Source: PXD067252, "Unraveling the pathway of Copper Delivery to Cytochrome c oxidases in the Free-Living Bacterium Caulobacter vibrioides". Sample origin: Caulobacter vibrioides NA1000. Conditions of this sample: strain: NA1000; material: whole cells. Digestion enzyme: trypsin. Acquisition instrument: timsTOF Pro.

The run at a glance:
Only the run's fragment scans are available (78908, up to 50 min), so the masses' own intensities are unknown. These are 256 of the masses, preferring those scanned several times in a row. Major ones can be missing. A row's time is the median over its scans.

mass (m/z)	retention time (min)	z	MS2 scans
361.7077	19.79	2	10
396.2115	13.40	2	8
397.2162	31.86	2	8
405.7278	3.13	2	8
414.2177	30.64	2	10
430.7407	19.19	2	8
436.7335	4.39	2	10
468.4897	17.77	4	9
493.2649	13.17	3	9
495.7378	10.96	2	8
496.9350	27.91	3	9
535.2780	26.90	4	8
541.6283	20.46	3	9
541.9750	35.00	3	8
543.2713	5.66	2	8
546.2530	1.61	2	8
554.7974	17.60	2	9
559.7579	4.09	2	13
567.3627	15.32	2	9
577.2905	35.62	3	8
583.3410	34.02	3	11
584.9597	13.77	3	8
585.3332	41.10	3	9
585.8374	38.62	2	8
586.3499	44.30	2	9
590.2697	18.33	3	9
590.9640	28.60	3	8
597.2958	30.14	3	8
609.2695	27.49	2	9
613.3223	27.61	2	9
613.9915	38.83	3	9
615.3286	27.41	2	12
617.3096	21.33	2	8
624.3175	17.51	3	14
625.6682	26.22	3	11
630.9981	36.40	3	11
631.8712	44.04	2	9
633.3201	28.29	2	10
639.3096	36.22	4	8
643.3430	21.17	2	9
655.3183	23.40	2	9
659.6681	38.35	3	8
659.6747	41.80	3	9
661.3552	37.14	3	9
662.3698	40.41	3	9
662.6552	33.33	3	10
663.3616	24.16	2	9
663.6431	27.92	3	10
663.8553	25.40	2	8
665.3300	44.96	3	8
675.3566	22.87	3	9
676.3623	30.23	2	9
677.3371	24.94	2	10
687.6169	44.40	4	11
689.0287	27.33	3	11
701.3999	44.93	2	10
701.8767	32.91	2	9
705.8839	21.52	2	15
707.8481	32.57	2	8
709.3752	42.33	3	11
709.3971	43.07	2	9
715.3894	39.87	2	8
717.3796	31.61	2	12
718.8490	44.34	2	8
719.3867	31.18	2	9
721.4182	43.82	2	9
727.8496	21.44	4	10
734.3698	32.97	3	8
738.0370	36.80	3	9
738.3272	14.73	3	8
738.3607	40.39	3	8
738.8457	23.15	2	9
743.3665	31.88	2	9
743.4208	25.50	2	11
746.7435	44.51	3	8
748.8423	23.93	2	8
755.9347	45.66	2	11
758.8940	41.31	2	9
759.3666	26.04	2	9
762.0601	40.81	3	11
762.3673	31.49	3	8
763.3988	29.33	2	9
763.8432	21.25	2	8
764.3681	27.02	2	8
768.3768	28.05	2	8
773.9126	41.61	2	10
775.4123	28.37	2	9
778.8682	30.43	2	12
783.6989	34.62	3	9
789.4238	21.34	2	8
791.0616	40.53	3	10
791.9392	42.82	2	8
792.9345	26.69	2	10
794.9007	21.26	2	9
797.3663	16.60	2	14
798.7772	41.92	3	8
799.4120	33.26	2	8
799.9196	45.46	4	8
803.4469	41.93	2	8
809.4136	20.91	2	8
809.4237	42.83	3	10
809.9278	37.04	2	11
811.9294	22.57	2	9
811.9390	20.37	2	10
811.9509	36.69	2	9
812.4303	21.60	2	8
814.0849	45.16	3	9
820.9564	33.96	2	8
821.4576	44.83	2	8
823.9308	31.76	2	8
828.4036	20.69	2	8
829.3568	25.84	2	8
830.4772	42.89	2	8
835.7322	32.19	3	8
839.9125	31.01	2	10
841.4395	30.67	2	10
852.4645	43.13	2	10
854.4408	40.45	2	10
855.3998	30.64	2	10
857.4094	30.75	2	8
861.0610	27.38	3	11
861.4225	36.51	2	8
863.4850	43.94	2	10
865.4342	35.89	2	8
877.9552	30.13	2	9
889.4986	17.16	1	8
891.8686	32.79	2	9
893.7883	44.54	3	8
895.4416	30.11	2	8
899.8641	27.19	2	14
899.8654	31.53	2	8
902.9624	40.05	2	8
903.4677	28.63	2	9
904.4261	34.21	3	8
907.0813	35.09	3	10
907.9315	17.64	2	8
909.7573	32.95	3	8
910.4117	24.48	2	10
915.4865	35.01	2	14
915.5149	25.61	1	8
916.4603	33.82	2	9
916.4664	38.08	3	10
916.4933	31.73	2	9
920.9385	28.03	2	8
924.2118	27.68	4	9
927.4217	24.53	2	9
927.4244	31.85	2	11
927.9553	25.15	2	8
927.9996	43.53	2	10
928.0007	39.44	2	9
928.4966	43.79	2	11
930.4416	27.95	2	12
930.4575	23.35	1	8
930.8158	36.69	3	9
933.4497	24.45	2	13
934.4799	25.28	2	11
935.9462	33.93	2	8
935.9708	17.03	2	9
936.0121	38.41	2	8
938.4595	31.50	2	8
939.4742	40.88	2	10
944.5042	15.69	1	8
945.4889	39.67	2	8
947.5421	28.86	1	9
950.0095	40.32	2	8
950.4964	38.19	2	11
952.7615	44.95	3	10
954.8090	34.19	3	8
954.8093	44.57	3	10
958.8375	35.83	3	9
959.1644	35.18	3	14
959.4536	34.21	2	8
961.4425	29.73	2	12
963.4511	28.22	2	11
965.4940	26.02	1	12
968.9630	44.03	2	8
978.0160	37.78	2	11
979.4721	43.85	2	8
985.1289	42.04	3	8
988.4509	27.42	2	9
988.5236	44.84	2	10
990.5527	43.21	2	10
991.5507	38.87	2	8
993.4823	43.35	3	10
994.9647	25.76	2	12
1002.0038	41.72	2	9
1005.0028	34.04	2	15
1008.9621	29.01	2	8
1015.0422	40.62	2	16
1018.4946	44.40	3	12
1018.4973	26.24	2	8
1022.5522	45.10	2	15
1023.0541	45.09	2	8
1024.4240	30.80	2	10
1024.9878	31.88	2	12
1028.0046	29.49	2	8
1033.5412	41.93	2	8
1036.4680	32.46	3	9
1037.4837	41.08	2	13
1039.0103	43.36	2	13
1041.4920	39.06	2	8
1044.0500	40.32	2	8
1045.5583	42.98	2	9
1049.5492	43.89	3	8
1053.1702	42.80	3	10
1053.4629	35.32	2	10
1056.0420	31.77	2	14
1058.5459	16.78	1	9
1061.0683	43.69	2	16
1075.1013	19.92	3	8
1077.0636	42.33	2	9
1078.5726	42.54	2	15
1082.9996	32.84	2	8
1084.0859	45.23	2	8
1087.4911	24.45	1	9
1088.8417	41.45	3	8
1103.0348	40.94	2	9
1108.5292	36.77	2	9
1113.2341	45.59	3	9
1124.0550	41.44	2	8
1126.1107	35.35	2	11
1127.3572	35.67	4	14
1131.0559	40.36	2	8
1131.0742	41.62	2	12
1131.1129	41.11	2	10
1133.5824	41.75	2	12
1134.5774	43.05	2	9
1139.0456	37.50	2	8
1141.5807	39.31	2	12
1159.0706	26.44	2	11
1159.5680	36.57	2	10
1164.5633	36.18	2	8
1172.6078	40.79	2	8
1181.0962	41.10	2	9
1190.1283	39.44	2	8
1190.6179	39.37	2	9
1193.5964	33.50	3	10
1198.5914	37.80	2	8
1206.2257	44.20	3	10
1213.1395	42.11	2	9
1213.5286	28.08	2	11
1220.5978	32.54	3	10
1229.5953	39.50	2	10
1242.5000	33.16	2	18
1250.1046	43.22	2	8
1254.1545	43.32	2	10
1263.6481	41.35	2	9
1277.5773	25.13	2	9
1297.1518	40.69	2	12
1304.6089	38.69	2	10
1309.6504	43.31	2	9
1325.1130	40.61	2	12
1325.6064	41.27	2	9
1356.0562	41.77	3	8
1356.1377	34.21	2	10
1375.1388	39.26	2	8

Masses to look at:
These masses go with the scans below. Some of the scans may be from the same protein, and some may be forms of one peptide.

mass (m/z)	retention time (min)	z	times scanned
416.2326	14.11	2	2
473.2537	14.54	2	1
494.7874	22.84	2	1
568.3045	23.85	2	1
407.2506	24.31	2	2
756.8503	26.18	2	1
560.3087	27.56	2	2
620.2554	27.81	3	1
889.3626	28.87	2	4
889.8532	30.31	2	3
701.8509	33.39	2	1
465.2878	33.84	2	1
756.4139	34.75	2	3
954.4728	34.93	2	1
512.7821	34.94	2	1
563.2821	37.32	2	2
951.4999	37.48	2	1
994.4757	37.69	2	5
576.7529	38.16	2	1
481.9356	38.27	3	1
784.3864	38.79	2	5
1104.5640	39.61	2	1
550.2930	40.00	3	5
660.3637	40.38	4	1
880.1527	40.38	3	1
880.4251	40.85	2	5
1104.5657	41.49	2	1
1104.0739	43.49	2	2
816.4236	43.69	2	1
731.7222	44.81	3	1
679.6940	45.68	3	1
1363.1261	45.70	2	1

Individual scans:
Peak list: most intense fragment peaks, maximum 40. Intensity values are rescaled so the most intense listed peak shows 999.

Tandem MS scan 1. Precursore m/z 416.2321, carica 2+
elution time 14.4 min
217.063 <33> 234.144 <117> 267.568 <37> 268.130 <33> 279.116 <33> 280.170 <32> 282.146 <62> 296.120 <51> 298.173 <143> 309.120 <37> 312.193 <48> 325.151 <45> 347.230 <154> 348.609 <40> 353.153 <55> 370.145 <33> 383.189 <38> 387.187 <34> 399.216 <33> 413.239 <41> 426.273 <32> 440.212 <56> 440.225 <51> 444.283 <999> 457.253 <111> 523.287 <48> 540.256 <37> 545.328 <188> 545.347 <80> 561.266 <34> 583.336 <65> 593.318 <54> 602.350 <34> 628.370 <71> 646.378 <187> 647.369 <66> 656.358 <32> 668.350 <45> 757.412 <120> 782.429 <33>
Peak identities:
ion	m/z
y4	444.283
y5	545.328
y6	646.378
y3	347.230
y7-NH3	757.412
y2	234.144
y6-H2O	628.370
int TPI	312.193
int TTPI	413.239
y4-H2O	426.273
Best hit: GQTTPISK (99%)

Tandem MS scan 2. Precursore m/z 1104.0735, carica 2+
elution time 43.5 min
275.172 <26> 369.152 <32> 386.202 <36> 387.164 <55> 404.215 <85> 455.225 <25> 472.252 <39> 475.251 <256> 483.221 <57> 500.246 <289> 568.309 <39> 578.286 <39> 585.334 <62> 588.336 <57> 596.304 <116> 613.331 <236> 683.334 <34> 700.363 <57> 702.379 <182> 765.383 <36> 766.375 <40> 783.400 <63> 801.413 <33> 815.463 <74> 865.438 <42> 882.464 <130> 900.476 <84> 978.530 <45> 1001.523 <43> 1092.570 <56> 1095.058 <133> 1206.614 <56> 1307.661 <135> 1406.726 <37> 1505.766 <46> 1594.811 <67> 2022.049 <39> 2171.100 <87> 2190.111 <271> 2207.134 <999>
Peak identities:
ion	m/z
parent	2207.134
b5	500.246
y4	475.251
b6	613.331
y6	702.379
y11	1307.661
parent-H2O++	1095.058
b9-H2O	882.464
b6-NH3	596.304
y3	404.215
b9	900.476
y7	815.463
y14	1594.811
b8-H2O	783.400
a6	585.334
y5	588.336
b5-NH3	483.221
b7	700.363
y9	1092.570
y10	1206.614
b4	387.164
b14	1505.766
y8	978.530
b10	1001.523
a5	472.252
y18	2022.049
y12	1406.726
y3-H2O	386.202
b7-NH3	683.334
b8	801.413
b4-H2O	369.152
y2	275.172
Best hit: NASNLISTVTNNYINIAEQK (99%)

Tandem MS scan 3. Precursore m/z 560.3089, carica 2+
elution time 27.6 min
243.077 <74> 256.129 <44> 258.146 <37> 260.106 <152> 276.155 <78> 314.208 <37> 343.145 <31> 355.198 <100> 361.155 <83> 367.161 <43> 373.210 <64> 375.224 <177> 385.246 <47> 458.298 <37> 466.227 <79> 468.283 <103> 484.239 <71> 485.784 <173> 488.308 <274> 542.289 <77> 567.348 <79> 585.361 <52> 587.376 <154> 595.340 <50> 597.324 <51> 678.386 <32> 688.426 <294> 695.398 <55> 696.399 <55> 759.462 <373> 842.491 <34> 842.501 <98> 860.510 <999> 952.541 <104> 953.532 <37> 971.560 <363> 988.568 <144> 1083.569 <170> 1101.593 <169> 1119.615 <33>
Peak identities:
ion	m/z
y8	860.510
y7	759.462
y6	688.426
y4	488.308
y3	375.224
y9-H2O++	485.784
y5	587.376
b2	260.106
y9	988.568
y8-H2O	842.501
b3	361.155
y2	276.155
b2-NH3	243.077
int TATV	373.210
int ATVL	385.246
int TVL	314.208
y2-H2O	258.146
parent	1119.615
b3-H2O	343.145
Best hit: MQTATVLVEK (99%)

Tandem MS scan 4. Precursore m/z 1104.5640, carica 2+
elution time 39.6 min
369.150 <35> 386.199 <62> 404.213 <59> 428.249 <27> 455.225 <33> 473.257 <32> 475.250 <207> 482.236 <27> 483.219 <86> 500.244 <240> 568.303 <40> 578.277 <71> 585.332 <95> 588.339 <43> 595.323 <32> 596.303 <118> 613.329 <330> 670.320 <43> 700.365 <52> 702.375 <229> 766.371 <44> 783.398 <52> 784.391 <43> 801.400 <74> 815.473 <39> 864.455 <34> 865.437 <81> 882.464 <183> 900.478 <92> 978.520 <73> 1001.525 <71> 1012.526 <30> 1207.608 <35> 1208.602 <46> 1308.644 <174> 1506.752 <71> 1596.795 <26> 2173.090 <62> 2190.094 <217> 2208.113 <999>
Relative to scan 2, the neutral mass is about 0.98 Da heavier. The peaks in common include scan 2's b9, b10, y3, y4, y5, y6, y7 and y8. Shifted by that mass: scan 2's b14 to 1506.752, y10 to 1207.608, y11 to 1308.644.
Peak identities:
ion	m/z
parent	2208.113
b6	613.329
b5	500.244
y6	702.375
y4	475.250
b9-H2O	882.464
y11	1308.644
b6-NH3	596.303
a6	585.332
b9	900.478
b5-NH3	483.219
b8	801.400
y8	978.520
b14	1506.752
b10	1001.525
y3-H2O	386.199
y3	404.213
b8-H2O	783.398
b7	700.365
y10 M+1	1208.602
b8-NH3	784.391
y5	588.339
y7	815.473
b4-H2O	369.150
y10	1207.608
b6-H2O	595.323
int SNLI	428.249
b5-H2O	482.236
Best hit: NASNLISTVTNN(+0.98)YINIAEQK (65%) / NASNLISTVTN(+0.98)NYINIAEQK (30%)
The peaks do not settle the modification site.

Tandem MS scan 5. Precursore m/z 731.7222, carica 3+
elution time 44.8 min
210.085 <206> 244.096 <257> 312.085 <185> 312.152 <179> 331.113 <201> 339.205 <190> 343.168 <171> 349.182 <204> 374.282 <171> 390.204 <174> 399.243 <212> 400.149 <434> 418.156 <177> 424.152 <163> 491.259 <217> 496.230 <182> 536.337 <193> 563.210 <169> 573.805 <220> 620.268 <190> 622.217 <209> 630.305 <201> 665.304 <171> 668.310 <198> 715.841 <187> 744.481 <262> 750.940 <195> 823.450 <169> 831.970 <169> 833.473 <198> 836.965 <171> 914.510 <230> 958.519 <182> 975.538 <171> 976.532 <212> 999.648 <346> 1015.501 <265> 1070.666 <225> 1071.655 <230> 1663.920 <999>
Peak identities:
ion	m/z
b5-H2O	400.149
y9	999.648
y6	744.481
b3	244.096
y10	1070.666
b5	418.156
y19++	975.538
y16-NH3++	823.450
y16++	831.970
Best hit: DGASSIYGSDAVAGVVNIITKR (90%)

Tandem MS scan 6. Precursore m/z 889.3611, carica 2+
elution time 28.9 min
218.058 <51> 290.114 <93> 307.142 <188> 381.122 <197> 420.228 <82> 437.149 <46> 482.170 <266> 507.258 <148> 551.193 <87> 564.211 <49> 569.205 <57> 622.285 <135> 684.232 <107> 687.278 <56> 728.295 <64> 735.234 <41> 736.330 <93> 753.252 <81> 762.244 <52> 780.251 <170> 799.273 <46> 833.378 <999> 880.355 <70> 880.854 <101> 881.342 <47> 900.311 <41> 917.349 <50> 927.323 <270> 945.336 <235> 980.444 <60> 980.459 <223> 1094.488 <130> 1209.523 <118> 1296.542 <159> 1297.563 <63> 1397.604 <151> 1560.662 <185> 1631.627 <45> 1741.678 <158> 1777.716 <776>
Peak identities:
ion	m/z
y7	833.378
parent	1777.716
b8-H2O	927.323
b4	482.170
b8	945.336
b3	381.122
y2	307.142
y13	1560.662
b7-H2O	780.251
y11	1296.542
y12	1397.604
y4	507.258
y5	622.285
y9	1094.488
y10	1209.523
b6	684.232
parent-NH3++	880.854
y2-NH3	290.114
y6	736.330
b5-H2O	551.193
y3	420.228
parent-H2O++	880.355
y8	980.444
b5	569.205
int PNDSLC(+57.02)	687.278
b2	218.058
a8	917.349
b14	1631.627
Best hit: GC(+57.02)YTSDNFPNDSLC(+57.02)K (99%)

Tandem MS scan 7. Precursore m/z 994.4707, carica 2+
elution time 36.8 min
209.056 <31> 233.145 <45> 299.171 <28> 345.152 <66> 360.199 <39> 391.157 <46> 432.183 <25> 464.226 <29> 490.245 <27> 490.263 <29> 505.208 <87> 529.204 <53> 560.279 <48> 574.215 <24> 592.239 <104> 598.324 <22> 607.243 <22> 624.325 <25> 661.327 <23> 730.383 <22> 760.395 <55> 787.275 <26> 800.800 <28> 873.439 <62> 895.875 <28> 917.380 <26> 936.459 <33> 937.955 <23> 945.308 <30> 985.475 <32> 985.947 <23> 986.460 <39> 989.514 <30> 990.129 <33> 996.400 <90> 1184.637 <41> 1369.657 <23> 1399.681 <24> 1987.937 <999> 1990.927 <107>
Peak identities:
ion	m/z
parent	1987.937
b5	592.239
b4	505.208
y7	760.395
y5	560.279
b3	391.157
y11	1184.637
y3	360.199
parent-H2O++	985.475
parent-NH3++	985.947
y6	661.327
Best hit: NEFNSPDPVQ(+0.98)VVTAEQGR (85%) / anything else (15%)

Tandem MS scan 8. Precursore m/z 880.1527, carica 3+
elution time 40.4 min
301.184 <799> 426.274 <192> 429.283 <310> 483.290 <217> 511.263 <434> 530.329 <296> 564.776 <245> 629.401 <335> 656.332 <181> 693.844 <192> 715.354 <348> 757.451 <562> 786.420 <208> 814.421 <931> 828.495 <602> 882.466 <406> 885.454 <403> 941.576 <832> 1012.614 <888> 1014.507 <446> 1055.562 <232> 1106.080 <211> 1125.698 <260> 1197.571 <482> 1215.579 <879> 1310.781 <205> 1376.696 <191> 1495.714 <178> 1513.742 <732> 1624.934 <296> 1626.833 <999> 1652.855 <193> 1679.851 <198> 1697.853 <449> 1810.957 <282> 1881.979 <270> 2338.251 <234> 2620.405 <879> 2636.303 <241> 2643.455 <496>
Peak identities:
ion	m/z
b16	1626.833
b8	814.421
y10	1012.614
b12	1215.579
y9	941.576
y3	301.184
b15	1513.742
y8	828.495
y7	757.451
b12-H2O	1197.571
b17	1697.853
b10	1014.507
b5	511.263
b9	885.454
b7	715.354
y6	629.401
y4	429.283
y5	530.329
y16	1624.934
b18	1810.957
b19	1881.979
y11	1125.698
b11++	564.776
b23	2338.251
y13	1310.781
b17-H2O	1679.851
int QIAL	426.274
b15-H2O	1495.714
Best hit: DRPAAFGVAENSLGQIALAQVTKPGK (99%)

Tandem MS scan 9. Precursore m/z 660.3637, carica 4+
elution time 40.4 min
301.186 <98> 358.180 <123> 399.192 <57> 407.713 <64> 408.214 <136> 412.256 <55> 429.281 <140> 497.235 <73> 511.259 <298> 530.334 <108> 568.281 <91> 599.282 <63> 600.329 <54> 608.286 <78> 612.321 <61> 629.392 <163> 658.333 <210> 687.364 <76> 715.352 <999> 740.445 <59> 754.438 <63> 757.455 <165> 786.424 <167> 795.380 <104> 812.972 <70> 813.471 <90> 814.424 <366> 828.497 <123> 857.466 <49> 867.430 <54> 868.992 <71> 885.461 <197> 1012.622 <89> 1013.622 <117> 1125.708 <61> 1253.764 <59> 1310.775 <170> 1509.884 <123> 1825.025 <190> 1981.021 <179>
Same neutral mass as scan 8, in a different charge state and at about the same time. The peaks in common include scan 8's y4, y5, y6, y7, y8, y10, y11 and y13.
Peak identities:
ion	m/z
b7	715.352
b8	814.424
b5	511.259
b6	658.333
b9	885.461
y18	1825.025
y13	1310.775
a8	786.424
y7	757.455
y6	629.392
y4	429.281
y8	828.497
b7++	358.180
y5	530.334
y3	301.186
y16++ M+1	813.471
y10	1012.622
b12++	608.286
y17-NH3++	868.992
y16++	812.972
b8++	407.713
b12-H2O++	599.282
y11	1125.708
y12	1253.764
y4-NH3	412.256
a9	857.466
Best hit: DRPAAFGVAENSLGQIALAQVTKPGK (99%)

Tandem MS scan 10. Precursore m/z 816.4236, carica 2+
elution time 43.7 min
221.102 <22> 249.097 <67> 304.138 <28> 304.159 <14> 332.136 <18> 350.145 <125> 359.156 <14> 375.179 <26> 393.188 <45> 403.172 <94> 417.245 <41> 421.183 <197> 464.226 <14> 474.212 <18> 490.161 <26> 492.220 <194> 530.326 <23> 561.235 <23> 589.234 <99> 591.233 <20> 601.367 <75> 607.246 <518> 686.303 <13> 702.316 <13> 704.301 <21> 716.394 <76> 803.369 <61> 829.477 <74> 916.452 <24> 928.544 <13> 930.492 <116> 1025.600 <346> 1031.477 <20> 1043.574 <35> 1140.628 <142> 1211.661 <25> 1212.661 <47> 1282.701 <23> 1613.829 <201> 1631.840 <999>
Peak identities:
ion	m/z
parent	1631.840
b6	607.246
y9	1025.600
b4	421.183
b5	492.220
y10	1140.628
b3	350.145
b6-H2O	589.234
b4-H2O	403.172
y6	716.394
y5	601.367
y7	829.477
b2	249.097
b8	803.369
a4	393.188
y3	417.245
y11	1211.661
b9	916.452
y12	1282.701
y4	530.326
a2	221.102
b7	704.301
b10	1031.477
b5-H2O	474.212
b3-H2O	332.136
y2	304.159
int TAAD	359.156
a5	464.226
y8	928.544
Best hit: (-17.03)-QHTAADPVLDAILER (99%)
Likely co-fragmented peptide: DMADGVIPPDFVIDK, charge 2, m/z 816.40; its peaks: b5 490.161, b7 702.316, y8 930.492, y9 1043.574

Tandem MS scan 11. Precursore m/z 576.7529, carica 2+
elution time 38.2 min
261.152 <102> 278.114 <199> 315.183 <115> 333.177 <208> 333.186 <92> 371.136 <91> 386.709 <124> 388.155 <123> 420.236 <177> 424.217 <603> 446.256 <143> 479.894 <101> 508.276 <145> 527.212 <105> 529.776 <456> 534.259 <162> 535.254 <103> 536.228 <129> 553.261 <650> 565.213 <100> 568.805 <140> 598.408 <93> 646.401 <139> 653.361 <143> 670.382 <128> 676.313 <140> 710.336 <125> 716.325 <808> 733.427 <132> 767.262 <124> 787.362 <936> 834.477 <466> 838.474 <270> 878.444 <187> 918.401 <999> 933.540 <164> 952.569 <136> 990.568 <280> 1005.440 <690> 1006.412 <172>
Peak identities:
ion	m/z
y7	918.401
y6	787.362
y5	716.325
y8	1005.440
y4	553.261
y3	424.217
int YN	278.114
b8	1006.412
y4-NH3	536.228
int AYEY	527.212
y4-H2O	535.254
y2	261.152
Best hit: FSMAYEYNK (99%)

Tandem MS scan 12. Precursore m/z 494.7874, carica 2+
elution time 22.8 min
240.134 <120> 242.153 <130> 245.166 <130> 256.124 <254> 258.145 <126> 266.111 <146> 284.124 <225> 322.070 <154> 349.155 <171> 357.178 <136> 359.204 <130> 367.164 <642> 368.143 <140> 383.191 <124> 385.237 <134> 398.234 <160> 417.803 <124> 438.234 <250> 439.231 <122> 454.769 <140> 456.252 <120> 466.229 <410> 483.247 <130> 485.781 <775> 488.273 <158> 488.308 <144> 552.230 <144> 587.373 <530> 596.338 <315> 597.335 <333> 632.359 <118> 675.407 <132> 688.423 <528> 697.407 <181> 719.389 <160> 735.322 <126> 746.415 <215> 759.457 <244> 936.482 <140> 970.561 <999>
Relative to scan 3, the neutral mass is about 131.04 Da lighter. The peaks in common include scan 3's y4, y5, y6 and y7.
Peak identities:
ion	m/z
parent-H2O++	485.781
y5	587.373
y6	688.423
b6-NH3	597.335
b6-H2O	596.338
y7	759.457
b3-NH3	284.124
y4	488.308
b5-H2O	483.247
y2-H2O	258.145
Best hit: QTATVLVEK (99%)

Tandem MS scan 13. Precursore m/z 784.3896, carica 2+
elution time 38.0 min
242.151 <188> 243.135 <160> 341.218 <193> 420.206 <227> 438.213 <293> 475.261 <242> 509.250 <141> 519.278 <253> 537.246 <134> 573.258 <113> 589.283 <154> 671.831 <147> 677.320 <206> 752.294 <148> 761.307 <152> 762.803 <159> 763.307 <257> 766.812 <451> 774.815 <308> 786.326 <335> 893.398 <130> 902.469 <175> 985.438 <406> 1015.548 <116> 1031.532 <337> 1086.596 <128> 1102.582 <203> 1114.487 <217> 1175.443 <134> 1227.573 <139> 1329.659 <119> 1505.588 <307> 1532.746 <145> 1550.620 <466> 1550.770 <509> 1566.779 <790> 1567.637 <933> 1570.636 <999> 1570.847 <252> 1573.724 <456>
Peak identities:
ion	m/z
y9	985.438
y10	1114.487
y6-NH3	677.320
b3	341.218
b2	242.151
y11	1227.573
Best hit: QLVLEGSM(+15.99)SGDLFR (45%) / QLVIEGSM(+15.99)SGDLFR (45%)
Leucine and isoleucine cannot be told apart here.

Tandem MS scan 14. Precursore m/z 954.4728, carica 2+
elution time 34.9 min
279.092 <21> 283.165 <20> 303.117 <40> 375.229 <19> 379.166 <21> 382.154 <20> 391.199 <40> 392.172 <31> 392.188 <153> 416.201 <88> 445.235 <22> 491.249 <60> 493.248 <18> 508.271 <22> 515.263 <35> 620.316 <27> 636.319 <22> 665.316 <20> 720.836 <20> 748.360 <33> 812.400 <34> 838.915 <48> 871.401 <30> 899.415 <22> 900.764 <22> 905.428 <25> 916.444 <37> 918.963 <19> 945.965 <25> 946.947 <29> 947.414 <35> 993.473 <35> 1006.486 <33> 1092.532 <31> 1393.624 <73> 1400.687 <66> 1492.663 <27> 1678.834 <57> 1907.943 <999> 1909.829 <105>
Peak identities:
ion	m/z
parent	1907.943
b3	392.188
y13-NH3	1400.687
b4	491.249
b15++	838.915
y7	812.400
y9	1006.486
parent-NH3++	945.965
y12-H2O++	636.319
y4	493.248
Best hit: LDYVQPSVGHYGVFNGR (90%)

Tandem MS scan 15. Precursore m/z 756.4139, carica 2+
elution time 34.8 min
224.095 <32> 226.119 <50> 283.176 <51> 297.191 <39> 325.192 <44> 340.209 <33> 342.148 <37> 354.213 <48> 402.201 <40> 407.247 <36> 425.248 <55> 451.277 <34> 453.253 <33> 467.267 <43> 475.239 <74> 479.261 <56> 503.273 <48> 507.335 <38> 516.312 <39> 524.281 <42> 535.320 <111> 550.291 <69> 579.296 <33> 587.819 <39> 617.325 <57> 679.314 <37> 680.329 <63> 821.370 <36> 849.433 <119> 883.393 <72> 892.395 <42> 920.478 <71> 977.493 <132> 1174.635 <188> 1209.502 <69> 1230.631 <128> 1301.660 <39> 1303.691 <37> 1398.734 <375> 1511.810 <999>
Peak identities:
ion	m/z
parent	1511.810
y14	1398.734
b13	1174.635
y9	977.493
y12	1230.631
y7	849.433
b6	535.320
y3	475.239
y8	920.478
int PAGPVG	479.261
int PAG	226.119
b13++	587.819
y13	1301.660
Best hit: LPAGPVGAAVGFHYR (99%)

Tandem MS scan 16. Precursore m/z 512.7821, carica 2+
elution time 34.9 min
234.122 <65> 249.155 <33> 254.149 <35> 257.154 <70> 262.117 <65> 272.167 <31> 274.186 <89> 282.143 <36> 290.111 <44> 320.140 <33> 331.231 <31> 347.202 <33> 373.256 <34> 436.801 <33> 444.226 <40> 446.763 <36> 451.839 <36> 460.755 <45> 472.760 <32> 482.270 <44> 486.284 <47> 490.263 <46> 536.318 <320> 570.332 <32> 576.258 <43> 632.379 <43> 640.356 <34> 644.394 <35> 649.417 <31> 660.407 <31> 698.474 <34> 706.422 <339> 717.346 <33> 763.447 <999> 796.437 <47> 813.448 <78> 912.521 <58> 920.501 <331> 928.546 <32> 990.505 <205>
Peak identities:
ion	m/z
y7	763.447
y6	706.422
y4	536.318
y2	274.186
a2	234.122
b2	262.117
y5-NH3	632.379
y3	373.256
Best hit: NFGGIYVVR (99%)

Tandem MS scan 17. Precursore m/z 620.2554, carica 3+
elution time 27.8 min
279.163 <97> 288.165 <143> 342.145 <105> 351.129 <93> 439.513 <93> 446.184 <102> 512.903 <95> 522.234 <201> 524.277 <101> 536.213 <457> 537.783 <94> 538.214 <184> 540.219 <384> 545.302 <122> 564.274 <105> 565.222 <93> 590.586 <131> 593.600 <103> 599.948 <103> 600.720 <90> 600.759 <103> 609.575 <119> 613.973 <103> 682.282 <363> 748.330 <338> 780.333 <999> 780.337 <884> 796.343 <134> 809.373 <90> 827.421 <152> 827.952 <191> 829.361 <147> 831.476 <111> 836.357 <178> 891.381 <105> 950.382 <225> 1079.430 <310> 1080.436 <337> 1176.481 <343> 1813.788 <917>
Peak identities:
ion	m/z
y6	780.333
y4	536.213
b9++	540.219
b10	1176.481
b9 M+1	1080.436
b9	1079.430
b8	950.382
b4	522.234
y5++	342.145
y7-H2O++	446.184
Best hit: SDYRPSEDEPFMN(+0.98)DR (75%) / anything else (25%)

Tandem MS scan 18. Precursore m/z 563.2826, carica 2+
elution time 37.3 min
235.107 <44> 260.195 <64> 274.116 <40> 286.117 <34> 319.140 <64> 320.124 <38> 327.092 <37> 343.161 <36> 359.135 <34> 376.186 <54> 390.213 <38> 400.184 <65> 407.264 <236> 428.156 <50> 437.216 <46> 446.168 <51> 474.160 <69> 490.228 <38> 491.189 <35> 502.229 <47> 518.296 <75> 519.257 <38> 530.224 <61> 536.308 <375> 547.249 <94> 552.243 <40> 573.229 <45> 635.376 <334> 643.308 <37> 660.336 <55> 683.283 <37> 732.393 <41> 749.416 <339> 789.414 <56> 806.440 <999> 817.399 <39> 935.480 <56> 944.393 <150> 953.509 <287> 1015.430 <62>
Peak identities:
ion	m/z
y7	806.440
y4	536.308
y6	749.416
y5	635.376
y8	953.509
y3	407.264
y4-H2O	518.296
b5-NH3	474.160
int GNVE	400.184
y2	260.195
int FGN	319.140
y7-NH3	789.414
int VEF	376.186
b6-NH3	573.229
y6-NH3	732.393
b3	320.124
int NVEF	490.228
int NVE	343.161
b5	491.189
b4-H2O	359.135
Best hit: GDFGNVEFLK (99%)

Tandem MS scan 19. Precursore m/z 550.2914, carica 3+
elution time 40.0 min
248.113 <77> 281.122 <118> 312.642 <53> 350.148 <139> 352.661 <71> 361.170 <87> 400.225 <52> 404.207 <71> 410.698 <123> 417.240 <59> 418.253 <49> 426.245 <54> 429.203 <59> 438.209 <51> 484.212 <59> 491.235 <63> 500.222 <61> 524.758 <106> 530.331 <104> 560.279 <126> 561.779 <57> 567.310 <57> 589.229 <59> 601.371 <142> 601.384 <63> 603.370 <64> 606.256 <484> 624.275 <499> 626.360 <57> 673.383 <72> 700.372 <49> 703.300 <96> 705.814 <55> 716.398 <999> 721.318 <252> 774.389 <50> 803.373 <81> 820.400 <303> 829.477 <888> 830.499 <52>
Relative to scan 10, the neutral mass is about 17.02 Da heavier. Shared peaks include scan 10's y3, y4, y5, y6 and y7. Shifted by that mass: scan 10's b4 to 438.209, b6 to 624.275, b7 to 721.318, b8 to 820.400.
Peak identities:
ion	m/z
y6	716.398
y7	829.477
b6	624.275
b6-H2O	606.256
b8	820.400
b7	721.318
y5	601.371
b3-NH3	350.148
b11++	560.279
b8++	410.698
b10++	524.758
y4	530.331
b7++	361.170
b8-NH3	803.373
b2-H2O	248.113
b5-H2O	491.235
y3	417.240
b6++	312.642
y3-NH3	400.225
b4	438.209
Best hit: QHTAADPVLDAILER (99%)

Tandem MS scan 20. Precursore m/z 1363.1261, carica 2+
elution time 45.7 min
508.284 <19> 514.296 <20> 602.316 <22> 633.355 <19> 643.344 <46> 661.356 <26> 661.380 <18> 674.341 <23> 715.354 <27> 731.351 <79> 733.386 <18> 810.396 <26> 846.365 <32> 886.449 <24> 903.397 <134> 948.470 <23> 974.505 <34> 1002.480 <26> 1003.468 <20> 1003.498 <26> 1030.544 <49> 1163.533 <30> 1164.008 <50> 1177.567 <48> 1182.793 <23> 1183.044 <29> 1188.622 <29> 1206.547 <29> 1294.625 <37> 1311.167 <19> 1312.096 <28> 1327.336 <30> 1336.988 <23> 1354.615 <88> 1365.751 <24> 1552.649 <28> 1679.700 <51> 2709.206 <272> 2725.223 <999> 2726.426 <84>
Peak identities:
ion	m/z
y8	903.397
parent-NH3++	1354.615
y6	731.351
b6-H2O	643.344
y7	846.365
y11	1206.547
b6	661.356
y9	1002.480
b9	948.470
b5	514.296
Best hit: DTIALFADTVEDNNGFVGDPDWTGR (90%)

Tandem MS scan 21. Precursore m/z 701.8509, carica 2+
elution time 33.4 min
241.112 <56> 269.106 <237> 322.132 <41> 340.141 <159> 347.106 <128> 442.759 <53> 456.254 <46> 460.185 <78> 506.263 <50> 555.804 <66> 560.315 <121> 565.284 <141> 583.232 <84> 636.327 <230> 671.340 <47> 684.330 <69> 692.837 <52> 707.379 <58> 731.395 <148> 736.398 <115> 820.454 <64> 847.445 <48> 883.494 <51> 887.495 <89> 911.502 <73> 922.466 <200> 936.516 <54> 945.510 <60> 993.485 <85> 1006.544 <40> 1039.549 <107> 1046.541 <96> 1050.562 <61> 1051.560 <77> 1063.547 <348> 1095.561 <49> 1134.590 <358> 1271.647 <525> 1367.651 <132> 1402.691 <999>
Peak identities:
ion	m/z
parent	1402.691
y12	1271.647
y11	1134.590
y10	1063.547
b2	269.106
y12++	636.327
b3	340.141
y5	560.315
y10-NH3	1046.541
b6	583.232
y7	820.454
y6	707.379
a2	241.112
parent-H2O++	692.837
b3-H2O	322.132
y9	1006.544
Best hit: MHAGADLFANVTR (99%)

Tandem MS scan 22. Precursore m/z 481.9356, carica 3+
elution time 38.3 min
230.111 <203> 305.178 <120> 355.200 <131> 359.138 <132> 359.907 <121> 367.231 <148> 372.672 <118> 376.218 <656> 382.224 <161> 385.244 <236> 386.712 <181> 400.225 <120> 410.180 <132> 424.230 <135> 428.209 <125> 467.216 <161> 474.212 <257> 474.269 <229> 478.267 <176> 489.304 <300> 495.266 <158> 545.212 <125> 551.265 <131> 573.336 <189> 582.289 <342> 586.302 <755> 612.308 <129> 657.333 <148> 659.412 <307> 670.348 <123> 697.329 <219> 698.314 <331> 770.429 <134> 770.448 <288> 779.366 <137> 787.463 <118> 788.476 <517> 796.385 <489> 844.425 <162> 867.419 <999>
Peak identities:
ion	m/z
b5	586.302
y3	376.218
y6	659.412
y4	489.304
y7-NH3	770.448
int GLIT	385.244
b6	657.333
y7	787.463
Best hit: WATNLAQGLITQK (90%)

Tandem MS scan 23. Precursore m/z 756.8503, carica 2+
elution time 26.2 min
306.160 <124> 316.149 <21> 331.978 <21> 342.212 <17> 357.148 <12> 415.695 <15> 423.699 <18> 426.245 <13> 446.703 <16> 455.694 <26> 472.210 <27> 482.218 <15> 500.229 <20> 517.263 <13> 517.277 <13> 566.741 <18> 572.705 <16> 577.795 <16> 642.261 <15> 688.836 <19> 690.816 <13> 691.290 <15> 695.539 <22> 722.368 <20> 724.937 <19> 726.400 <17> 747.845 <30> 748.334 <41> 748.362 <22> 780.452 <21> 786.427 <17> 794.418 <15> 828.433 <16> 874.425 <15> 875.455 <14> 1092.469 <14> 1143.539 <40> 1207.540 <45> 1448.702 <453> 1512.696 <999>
Peak identities:
ion	m/z
parent	1512.696
y2	306.160
b10	1207.540
parent-NH3++	748.334
b10-CH4SO	1143.539
parent-H2O++	747.845
y7++	455.694
y7-CH4SO++	423.699
y11-H2O++	691.290
b7	874.425
y10-NH3++	642.261
Best hit: LVQFDRDM(+15.99)ADMR (90%)

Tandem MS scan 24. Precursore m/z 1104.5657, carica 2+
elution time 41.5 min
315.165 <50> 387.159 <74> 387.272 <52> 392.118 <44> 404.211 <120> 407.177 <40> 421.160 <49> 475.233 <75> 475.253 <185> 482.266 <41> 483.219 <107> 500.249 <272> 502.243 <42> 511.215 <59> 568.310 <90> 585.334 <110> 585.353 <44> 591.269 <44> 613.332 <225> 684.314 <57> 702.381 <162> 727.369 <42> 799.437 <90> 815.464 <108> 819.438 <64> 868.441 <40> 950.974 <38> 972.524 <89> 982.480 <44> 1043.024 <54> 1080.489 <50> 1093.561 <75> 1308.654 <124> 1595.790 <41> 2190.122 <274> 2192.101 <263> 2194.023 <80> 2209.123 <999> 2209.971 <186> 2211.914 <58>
Compared with scan 2, this peptide measures about 0.98 Da heavier. Recurring here: that scan's b4, b5, b6, y3, y4, y6 and y7. Shifted by that mass: that scan's y9 to 1093.561, y11 to 1308.654, y14 to 1595.790.
Peak identities:
ion	m/z
b5	500.249
b6	613.332
y4	475.253
y6	702.381
y11	1308.654
y3	404.211
a6	585.334
y7	815.464
b5-NH3	483.219
y9	1093.561
b4	387.159
int SNL	315.165
y14	1595.790
Best hit: NASNLISTVTNN(+0.98)YINIAEQK (75%) / NASNLISTVTN(+0.98)NYINIAEQK (10%) / anything else (15%)
The peaks do not settle the modification site.

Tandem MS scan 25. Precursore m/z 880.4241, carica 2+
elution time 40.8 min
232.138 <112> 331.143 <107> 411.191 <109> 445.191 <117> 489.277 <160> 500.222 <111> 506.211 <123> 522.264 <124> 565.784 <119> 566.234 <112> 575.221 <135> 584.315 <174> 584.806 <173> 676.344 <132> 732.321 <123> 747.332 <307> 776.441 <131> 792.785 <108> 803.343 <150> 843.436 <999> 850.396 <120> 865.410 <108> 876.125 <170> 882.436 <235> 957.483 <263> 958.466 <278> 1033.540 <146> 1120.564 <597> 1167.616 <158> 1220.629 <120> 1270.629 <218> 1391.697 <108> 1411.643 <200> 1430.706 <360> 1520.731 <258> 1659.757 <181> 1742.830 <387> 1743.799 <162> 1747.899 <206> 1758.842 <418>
Peak identities:
ion	m/z
y9	843.436
y10	957.483
b14-H2O	1411.643
y12++	584.315
y5	489.277
y12	1167.616
b5-H2O	575.221
b4	506.211
y2	232.138
int WGS	331.143
Best hit: DFWGSPLNPAADSAVGR (90%)

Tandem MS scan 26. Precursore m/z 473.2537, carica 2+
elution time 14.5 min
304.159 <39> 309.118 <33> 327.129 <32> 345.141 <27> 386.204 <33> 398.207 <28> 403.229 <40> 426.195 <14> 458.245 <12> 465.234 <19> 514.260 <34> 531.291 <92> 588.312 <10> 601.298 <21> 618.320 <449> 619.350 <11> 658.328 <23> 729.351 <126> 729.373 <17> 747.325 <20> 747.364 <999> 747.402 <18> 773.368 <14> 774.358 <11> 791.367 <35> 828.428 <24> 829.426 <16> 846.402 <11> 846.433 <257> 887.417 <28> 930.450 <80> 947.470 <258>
Peak identities:
ion	m/z
y6	747.364
y5	618.320
y7	846.433
y6-H2O	729.351
y4	531.291
y3	403.229
y2	304.159
y4-NH3	514.260
y3-NH3	386.204
int ESQ-H2O	327.129
int ESQ	345.141
y7-H2O	828.428
y5-NH3	601.298
y7-H2O M+1	829.426
Best hit: VVESQVER (99%)

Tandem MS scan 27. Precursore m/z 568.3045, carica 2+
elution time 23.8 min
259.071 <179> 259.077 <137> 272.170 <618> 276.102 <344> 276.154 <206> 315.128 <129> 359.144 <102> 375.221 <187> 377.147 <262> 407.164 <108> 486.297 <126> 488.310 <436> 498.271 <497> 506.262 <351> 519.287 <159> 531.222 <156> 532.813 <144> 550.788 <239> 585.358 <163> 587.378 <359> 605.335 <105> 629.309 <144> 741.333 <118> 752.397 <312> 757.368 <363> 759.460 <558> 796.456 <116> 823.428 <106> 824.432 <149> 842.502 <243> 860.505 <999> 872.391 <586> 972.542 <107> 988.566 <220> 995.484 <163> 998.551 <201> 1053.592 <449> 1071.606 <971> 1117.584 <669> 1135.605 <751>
Against scan 3, this peptide measures about 15.99 Da heavier. The peaks in common include that scan's y2, y3, y4, y5, y7, y8 and y9. Shifted by that mass: that scan's b2 to 276.102, b3 to 377.147.
Peak identities:
ion	m/z
y8	860.505
parent	1135.605
y7	759.460
y4	488.310
y5	587.378
b2	276.102
b3	377.147
y8-H2O	842.502
y9	988.566
y2	276.154
y3	375.221
b5-H2O	531.222
b2-NH3	259.077
b8-CH4SO	796.456
b3-H2O	359.144
Best hit: M(+15.99)QTATVLVEK (99%)
Likely co-fragmented peptide: AAGDAFVTTER, charge 2, m/z 569.28; its peaks: b4 315.128, y6 752.397, y7 823.428, y9 995.484

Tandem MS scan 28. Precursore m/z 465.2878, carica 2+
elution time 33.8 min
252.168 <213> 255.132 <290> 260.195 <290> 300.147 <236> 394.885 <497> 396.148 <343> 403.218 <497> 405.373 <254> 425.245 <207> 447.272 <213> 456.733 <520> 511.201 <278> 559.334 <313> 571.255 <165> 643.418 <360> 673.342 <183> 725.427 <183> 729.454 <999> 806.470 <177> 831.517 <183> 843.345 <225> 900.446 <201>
Peak identities:
ion	m/z
y7	729.454
y5	559.334
y2	260.195
Best hit: VTGLIEGLK (90%)

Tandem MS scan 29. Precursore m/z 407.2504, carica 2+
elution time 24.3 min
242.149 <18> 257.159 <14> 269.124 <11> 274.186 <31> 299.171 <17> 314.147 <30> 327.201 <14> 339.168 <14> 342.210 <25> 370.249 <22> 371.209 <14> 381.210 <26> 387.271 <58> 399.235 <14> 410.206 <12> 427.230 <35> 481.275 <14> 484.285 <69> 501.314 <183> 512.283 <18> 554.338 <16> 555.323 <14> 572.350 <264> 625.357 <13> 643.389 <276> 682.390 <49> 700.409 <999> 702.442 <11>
Peak identities:
ion	m/z
y7	700.409
y6	643.389
y5	572.350
y4	501.314
y4-NH3	484.285
y3	387.271
b5	427.230
y2	274.186
int GAAN	314.147
y3-NH3	370.249
b3	242.149
int ANI	299.171
y2-NH3	257.159
y5-NH3	555.323
a5	399.235
int NIV	327.201
b5-NH3	410.206
Best hit: LGAANIVR (99%)

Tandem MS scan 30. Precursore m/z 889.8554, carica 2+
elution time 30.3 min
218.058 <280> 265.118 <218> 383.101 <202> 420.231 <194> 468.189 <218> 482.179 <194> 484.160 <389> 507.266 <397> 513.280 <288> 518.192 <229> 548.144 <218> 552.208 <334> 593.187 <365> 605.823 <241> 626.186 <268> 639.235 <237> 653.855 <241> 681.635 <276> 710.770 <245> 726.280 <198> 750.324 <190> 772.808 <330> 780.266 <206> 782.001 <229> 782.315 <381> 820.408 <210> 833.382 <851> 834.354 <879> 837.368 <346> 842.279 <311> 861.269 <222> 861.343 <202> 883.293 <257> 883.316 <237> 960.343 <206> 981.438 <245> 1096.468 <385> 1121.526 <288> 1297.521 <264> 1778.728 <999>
Relative to scan 6, this peptide measures about 0.99 Da heavier. Recurring here: that scan's b2, b4, y3 and y4. Shifted by that mass: that scan's y7 to 834.354, y8 to 981.438, y11 to 1297.521.
Peak identities:
ion	m/z
y7	834.354
y4	507.266
y13-NH3++	772.808
b2	218.058
y11	1297.521
y8	981.438
b7-H2O	780.266
y14++	861.343
y3	420.231
b4	482.179
Best hit: GC(+57.02)YTSDNFPN(+0.98)DSLC(+57.02)K (80%) / anything else (20%)

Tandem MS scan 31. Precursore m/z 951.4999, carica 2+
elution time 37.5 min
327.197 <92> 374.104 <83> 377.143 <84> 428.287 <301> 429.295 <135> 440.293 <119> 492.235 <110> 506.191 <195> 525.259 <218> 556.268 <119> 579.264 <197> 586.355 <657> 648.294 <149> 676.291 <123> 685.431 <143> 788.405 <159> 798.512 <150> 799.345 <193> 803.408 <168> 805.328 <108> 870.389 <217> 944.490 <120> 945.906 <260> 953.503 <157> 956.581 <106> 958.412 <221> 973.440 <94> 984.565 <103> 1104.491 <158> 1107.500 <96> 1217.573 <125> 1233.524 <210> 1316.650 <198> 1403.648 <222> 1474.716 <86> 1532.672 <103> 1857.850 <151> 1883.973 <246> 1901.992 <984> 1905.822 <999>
Peak identities:
ion	m/z
parent	1901.992
y6	586.355
y4	428.287
b13	1316.650
b8	803.408
y15++	788.405
b11	1104.491
y8	798.512
y7	685.431
b12	1217.573
b5	440.293
y10	984.565
b4	327.197
b15	1474.716
Best hit: GVVALSEM(+15.99)DGEIVGTPAIK (90%)

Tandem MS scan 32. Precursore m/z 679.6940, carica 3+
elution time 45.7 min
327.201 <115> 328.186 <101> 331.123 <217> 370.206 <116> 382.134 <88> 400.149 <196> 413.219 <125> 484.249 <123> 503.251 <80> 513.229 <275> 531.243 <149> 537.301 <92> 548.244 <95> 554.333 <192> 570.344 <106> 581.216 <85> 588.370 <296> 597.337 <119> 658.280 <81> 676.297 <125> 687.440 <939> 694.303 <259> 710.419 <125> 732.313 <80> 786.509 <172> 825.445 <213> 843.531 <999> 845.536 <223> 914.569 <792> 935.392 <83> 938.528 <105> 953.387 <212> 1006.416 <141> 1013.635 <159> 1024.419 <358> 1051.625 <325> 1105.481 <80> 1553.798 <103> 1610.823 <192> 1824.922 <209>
Peak identities:
ion	m/z
y8	843.531
y6	687.440
y9	914.569
b11	1024.419
y5	588.370
b6-H2O	513.229
b7	694.303
b4	331.123
b10	953.387
b5-H2O	400.149
y7	786.509
y10	1013.635
b6	531.243
b11-H2O	1006.416
b7-H2O	676.297
int GVVN	370.206
int VNI	327.201
b12-H2O	1105.481
Best hit: DGASSIYGSDAVAGVVNIITK (90%)

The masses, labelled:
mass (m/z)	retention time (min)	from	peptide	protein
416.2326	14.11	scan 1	GQTTPISK	TonB-dependent outer membrane receptor (A0A0H3C8S1)
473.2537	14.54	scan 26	VVESQVER	Corrinoid adenosyltransferase (A0A0H3C685)
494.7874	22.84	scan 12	QTATVLVEK	dksA
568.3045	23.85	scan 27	M(+15.99)QTATVLVEK	dksA
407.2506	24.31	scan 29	LGAANIVR	TonB-dependent outer membrane receptor (A0A0H3C8S1)
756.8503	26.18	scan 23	LVQFDRDM(+15.99)ADMR	Poly(3-hydroxyalkanoate) depolymerase (A0A0H3C4T8)
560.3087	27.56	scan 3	MQTATVLVEK	dksA
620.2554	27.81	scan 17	SDYRPSEDEPFMN(+0.98)DR (uncertain)	dksA, if the peptide is right
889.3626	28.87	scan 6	GC(+57.02)YTSDNFPNDSLC(+57.02)K	TonB-dependent outer membrane receptor (A0A0H3C8S1)
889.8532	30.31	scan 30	GC(+57.02)YTSDNFPN(+0.98)DSLC(+57.02)K (uncertain)	TonB-dependent outer membrane receptor (A0A0H3C8S1), if the peptide is right
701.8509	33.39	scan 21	MHAGADLFANVTR	Poly(3-hydroxyalkanoate) depolymerase (A0A0H3C4T8)
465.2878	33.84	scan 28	VTGLIEGLK	MutT/nudix family hydrolase (A0A0H3C7B5)
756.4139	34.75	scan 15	LPAGPVGAAVGFHYR	TonB-dependent outer membrane receptor (A0A0H3C8S1)
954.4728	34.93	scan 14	LDYVQPSVGHYGVFNGR	Poly(3-hydroxyalkanoate) depolymerase (A0A0H3C4T8)
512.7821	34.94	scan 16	NFGGIYVVR	MutT/nudix family hydrolase (A0A0H3C7B5)
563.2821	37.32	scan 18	GDFGNVEFLK	TonB-dependent outer membrane receptor (A0A0H3C8S1)
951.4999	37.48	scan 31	GVVALSEM(+15.99)DGEIVGTPAIK	Corrinoid adenosyltransferase (A0A0H3C685)
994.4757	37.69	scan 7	NEFNSPDPVQ(+0.98)VVTAEQGR	TonB-dependent outer membrane receptor (A0A0H3C8S1)
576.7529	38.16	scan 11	FSMAYEYNK	TonB-dependent outer membrane receptor (A0A0H3C8S1)
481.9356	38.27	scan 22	WATNLAQGLITQK	TonB-dependent outer membrane receptor (A0A0H3C8S1)
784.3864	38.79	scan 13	QLVLEGSM(+15.99)SGDLFR (I or L uncertain)	TonB-dependent outer membrane receptor (A0A0H3C8S1)
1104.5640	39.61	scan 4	NASNLISTVTNN(+0.98)YINIAEQK (site uncertain)	TonB-dependent outer membrane receptor (A0A0H3C8S1)
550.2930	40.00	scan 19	QHTAADPVLDAILER	Corrinoid adenosyltransferase (A0A0H3C685)
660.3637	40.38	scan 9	DRPAAFGVAENSLGQIALAQVTKPGK	MutT/nudix family hydrolase (A0A0H3C7B5)
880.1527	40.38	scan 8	DRPAAFGVAENSLGQIALAQVTKPGK	MutT/nudix family hydrolase (A0A0H3C7B5)
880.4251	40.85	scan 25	DFWGSPLNPAADSAVGR	Poly(3-hydroxyalkanoate) depolymerase (A0A0H3C4T8)
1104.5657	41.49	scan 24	NASNLISTVTNN(+0.98)YINIAEQK (site uncertain)	TonB-dependent outer membrane receptor (A0A0H3C8S1)
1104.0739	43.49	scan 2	NASNLISTVTNNYINIAEQK	TonB-dependent outer membrane receptor (A0A0H3C8S1)
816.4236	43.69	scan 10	(-17.03)-QHTAADPVLDAILER	Corrinoid adenosyltransferase (A0A0H3C685)
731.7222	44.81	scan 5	DGASSIYGSDAVAGVVNIITKR	TonB-dependent outer membrane receptor (A0A0H3C8S1)
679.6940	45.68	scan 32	DGASSIYGSDAVAGVVNIITK	TonB-dependent outer membrane receptor (A0A0H3C8S1)
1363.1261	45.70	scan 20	DTIALFADTVEDNNGFVGDPDWTGR	TonB-dependent outer membrane receptor (A0A0H3C8S1)

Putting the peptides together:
- Scans 1, 2, 4, 5, 6, 7, 11, 13, 15, 18, 20, 22, 24, 29 and 32: 13 peptides of TonB-dependent outer membrane receptor (CCNA_01155, A0A0H3C8S1). These scans cover residues 53-70, 161-182, 219-227, 437-446, 485-492, 530-558, 681-693, 764-786, 791-810 and 842-866 of its 977 residues. Scan 30 may belong here too.
- Scans 3, 12 and 27: 2 peptides of RNA polymerase-binding transcription factor DksA (dksA, B8H0C0). These scans cover residues 1-10 of its 142 residues. Scan 17 may belong here too.
- Scans 8, 9, 16 and 28: 3 peptides of MutT/nudix family hydrolase (CCNA_01184, A0A0H3C7B5). These scans cover residues 15-40 and 96-113 of its 148 residues.
- Scans 10, 19, 26 and 31: 3 peptides of Corrinoid adenosyltransferase (CCNA_00766, A0A0H3C685). These scans cover residues 50-64, 92-99 and 142-160 of its 192 residues.
- Scans 14, 21, 23 and 25: 4 peptides of Poly(3-hydroxyalkanoate) depolymerase (CCNA_00250, A0A0H3C4T8). These scans cover residues 25-41, 43-55, 89-100 and 379-395 of its 420 residues.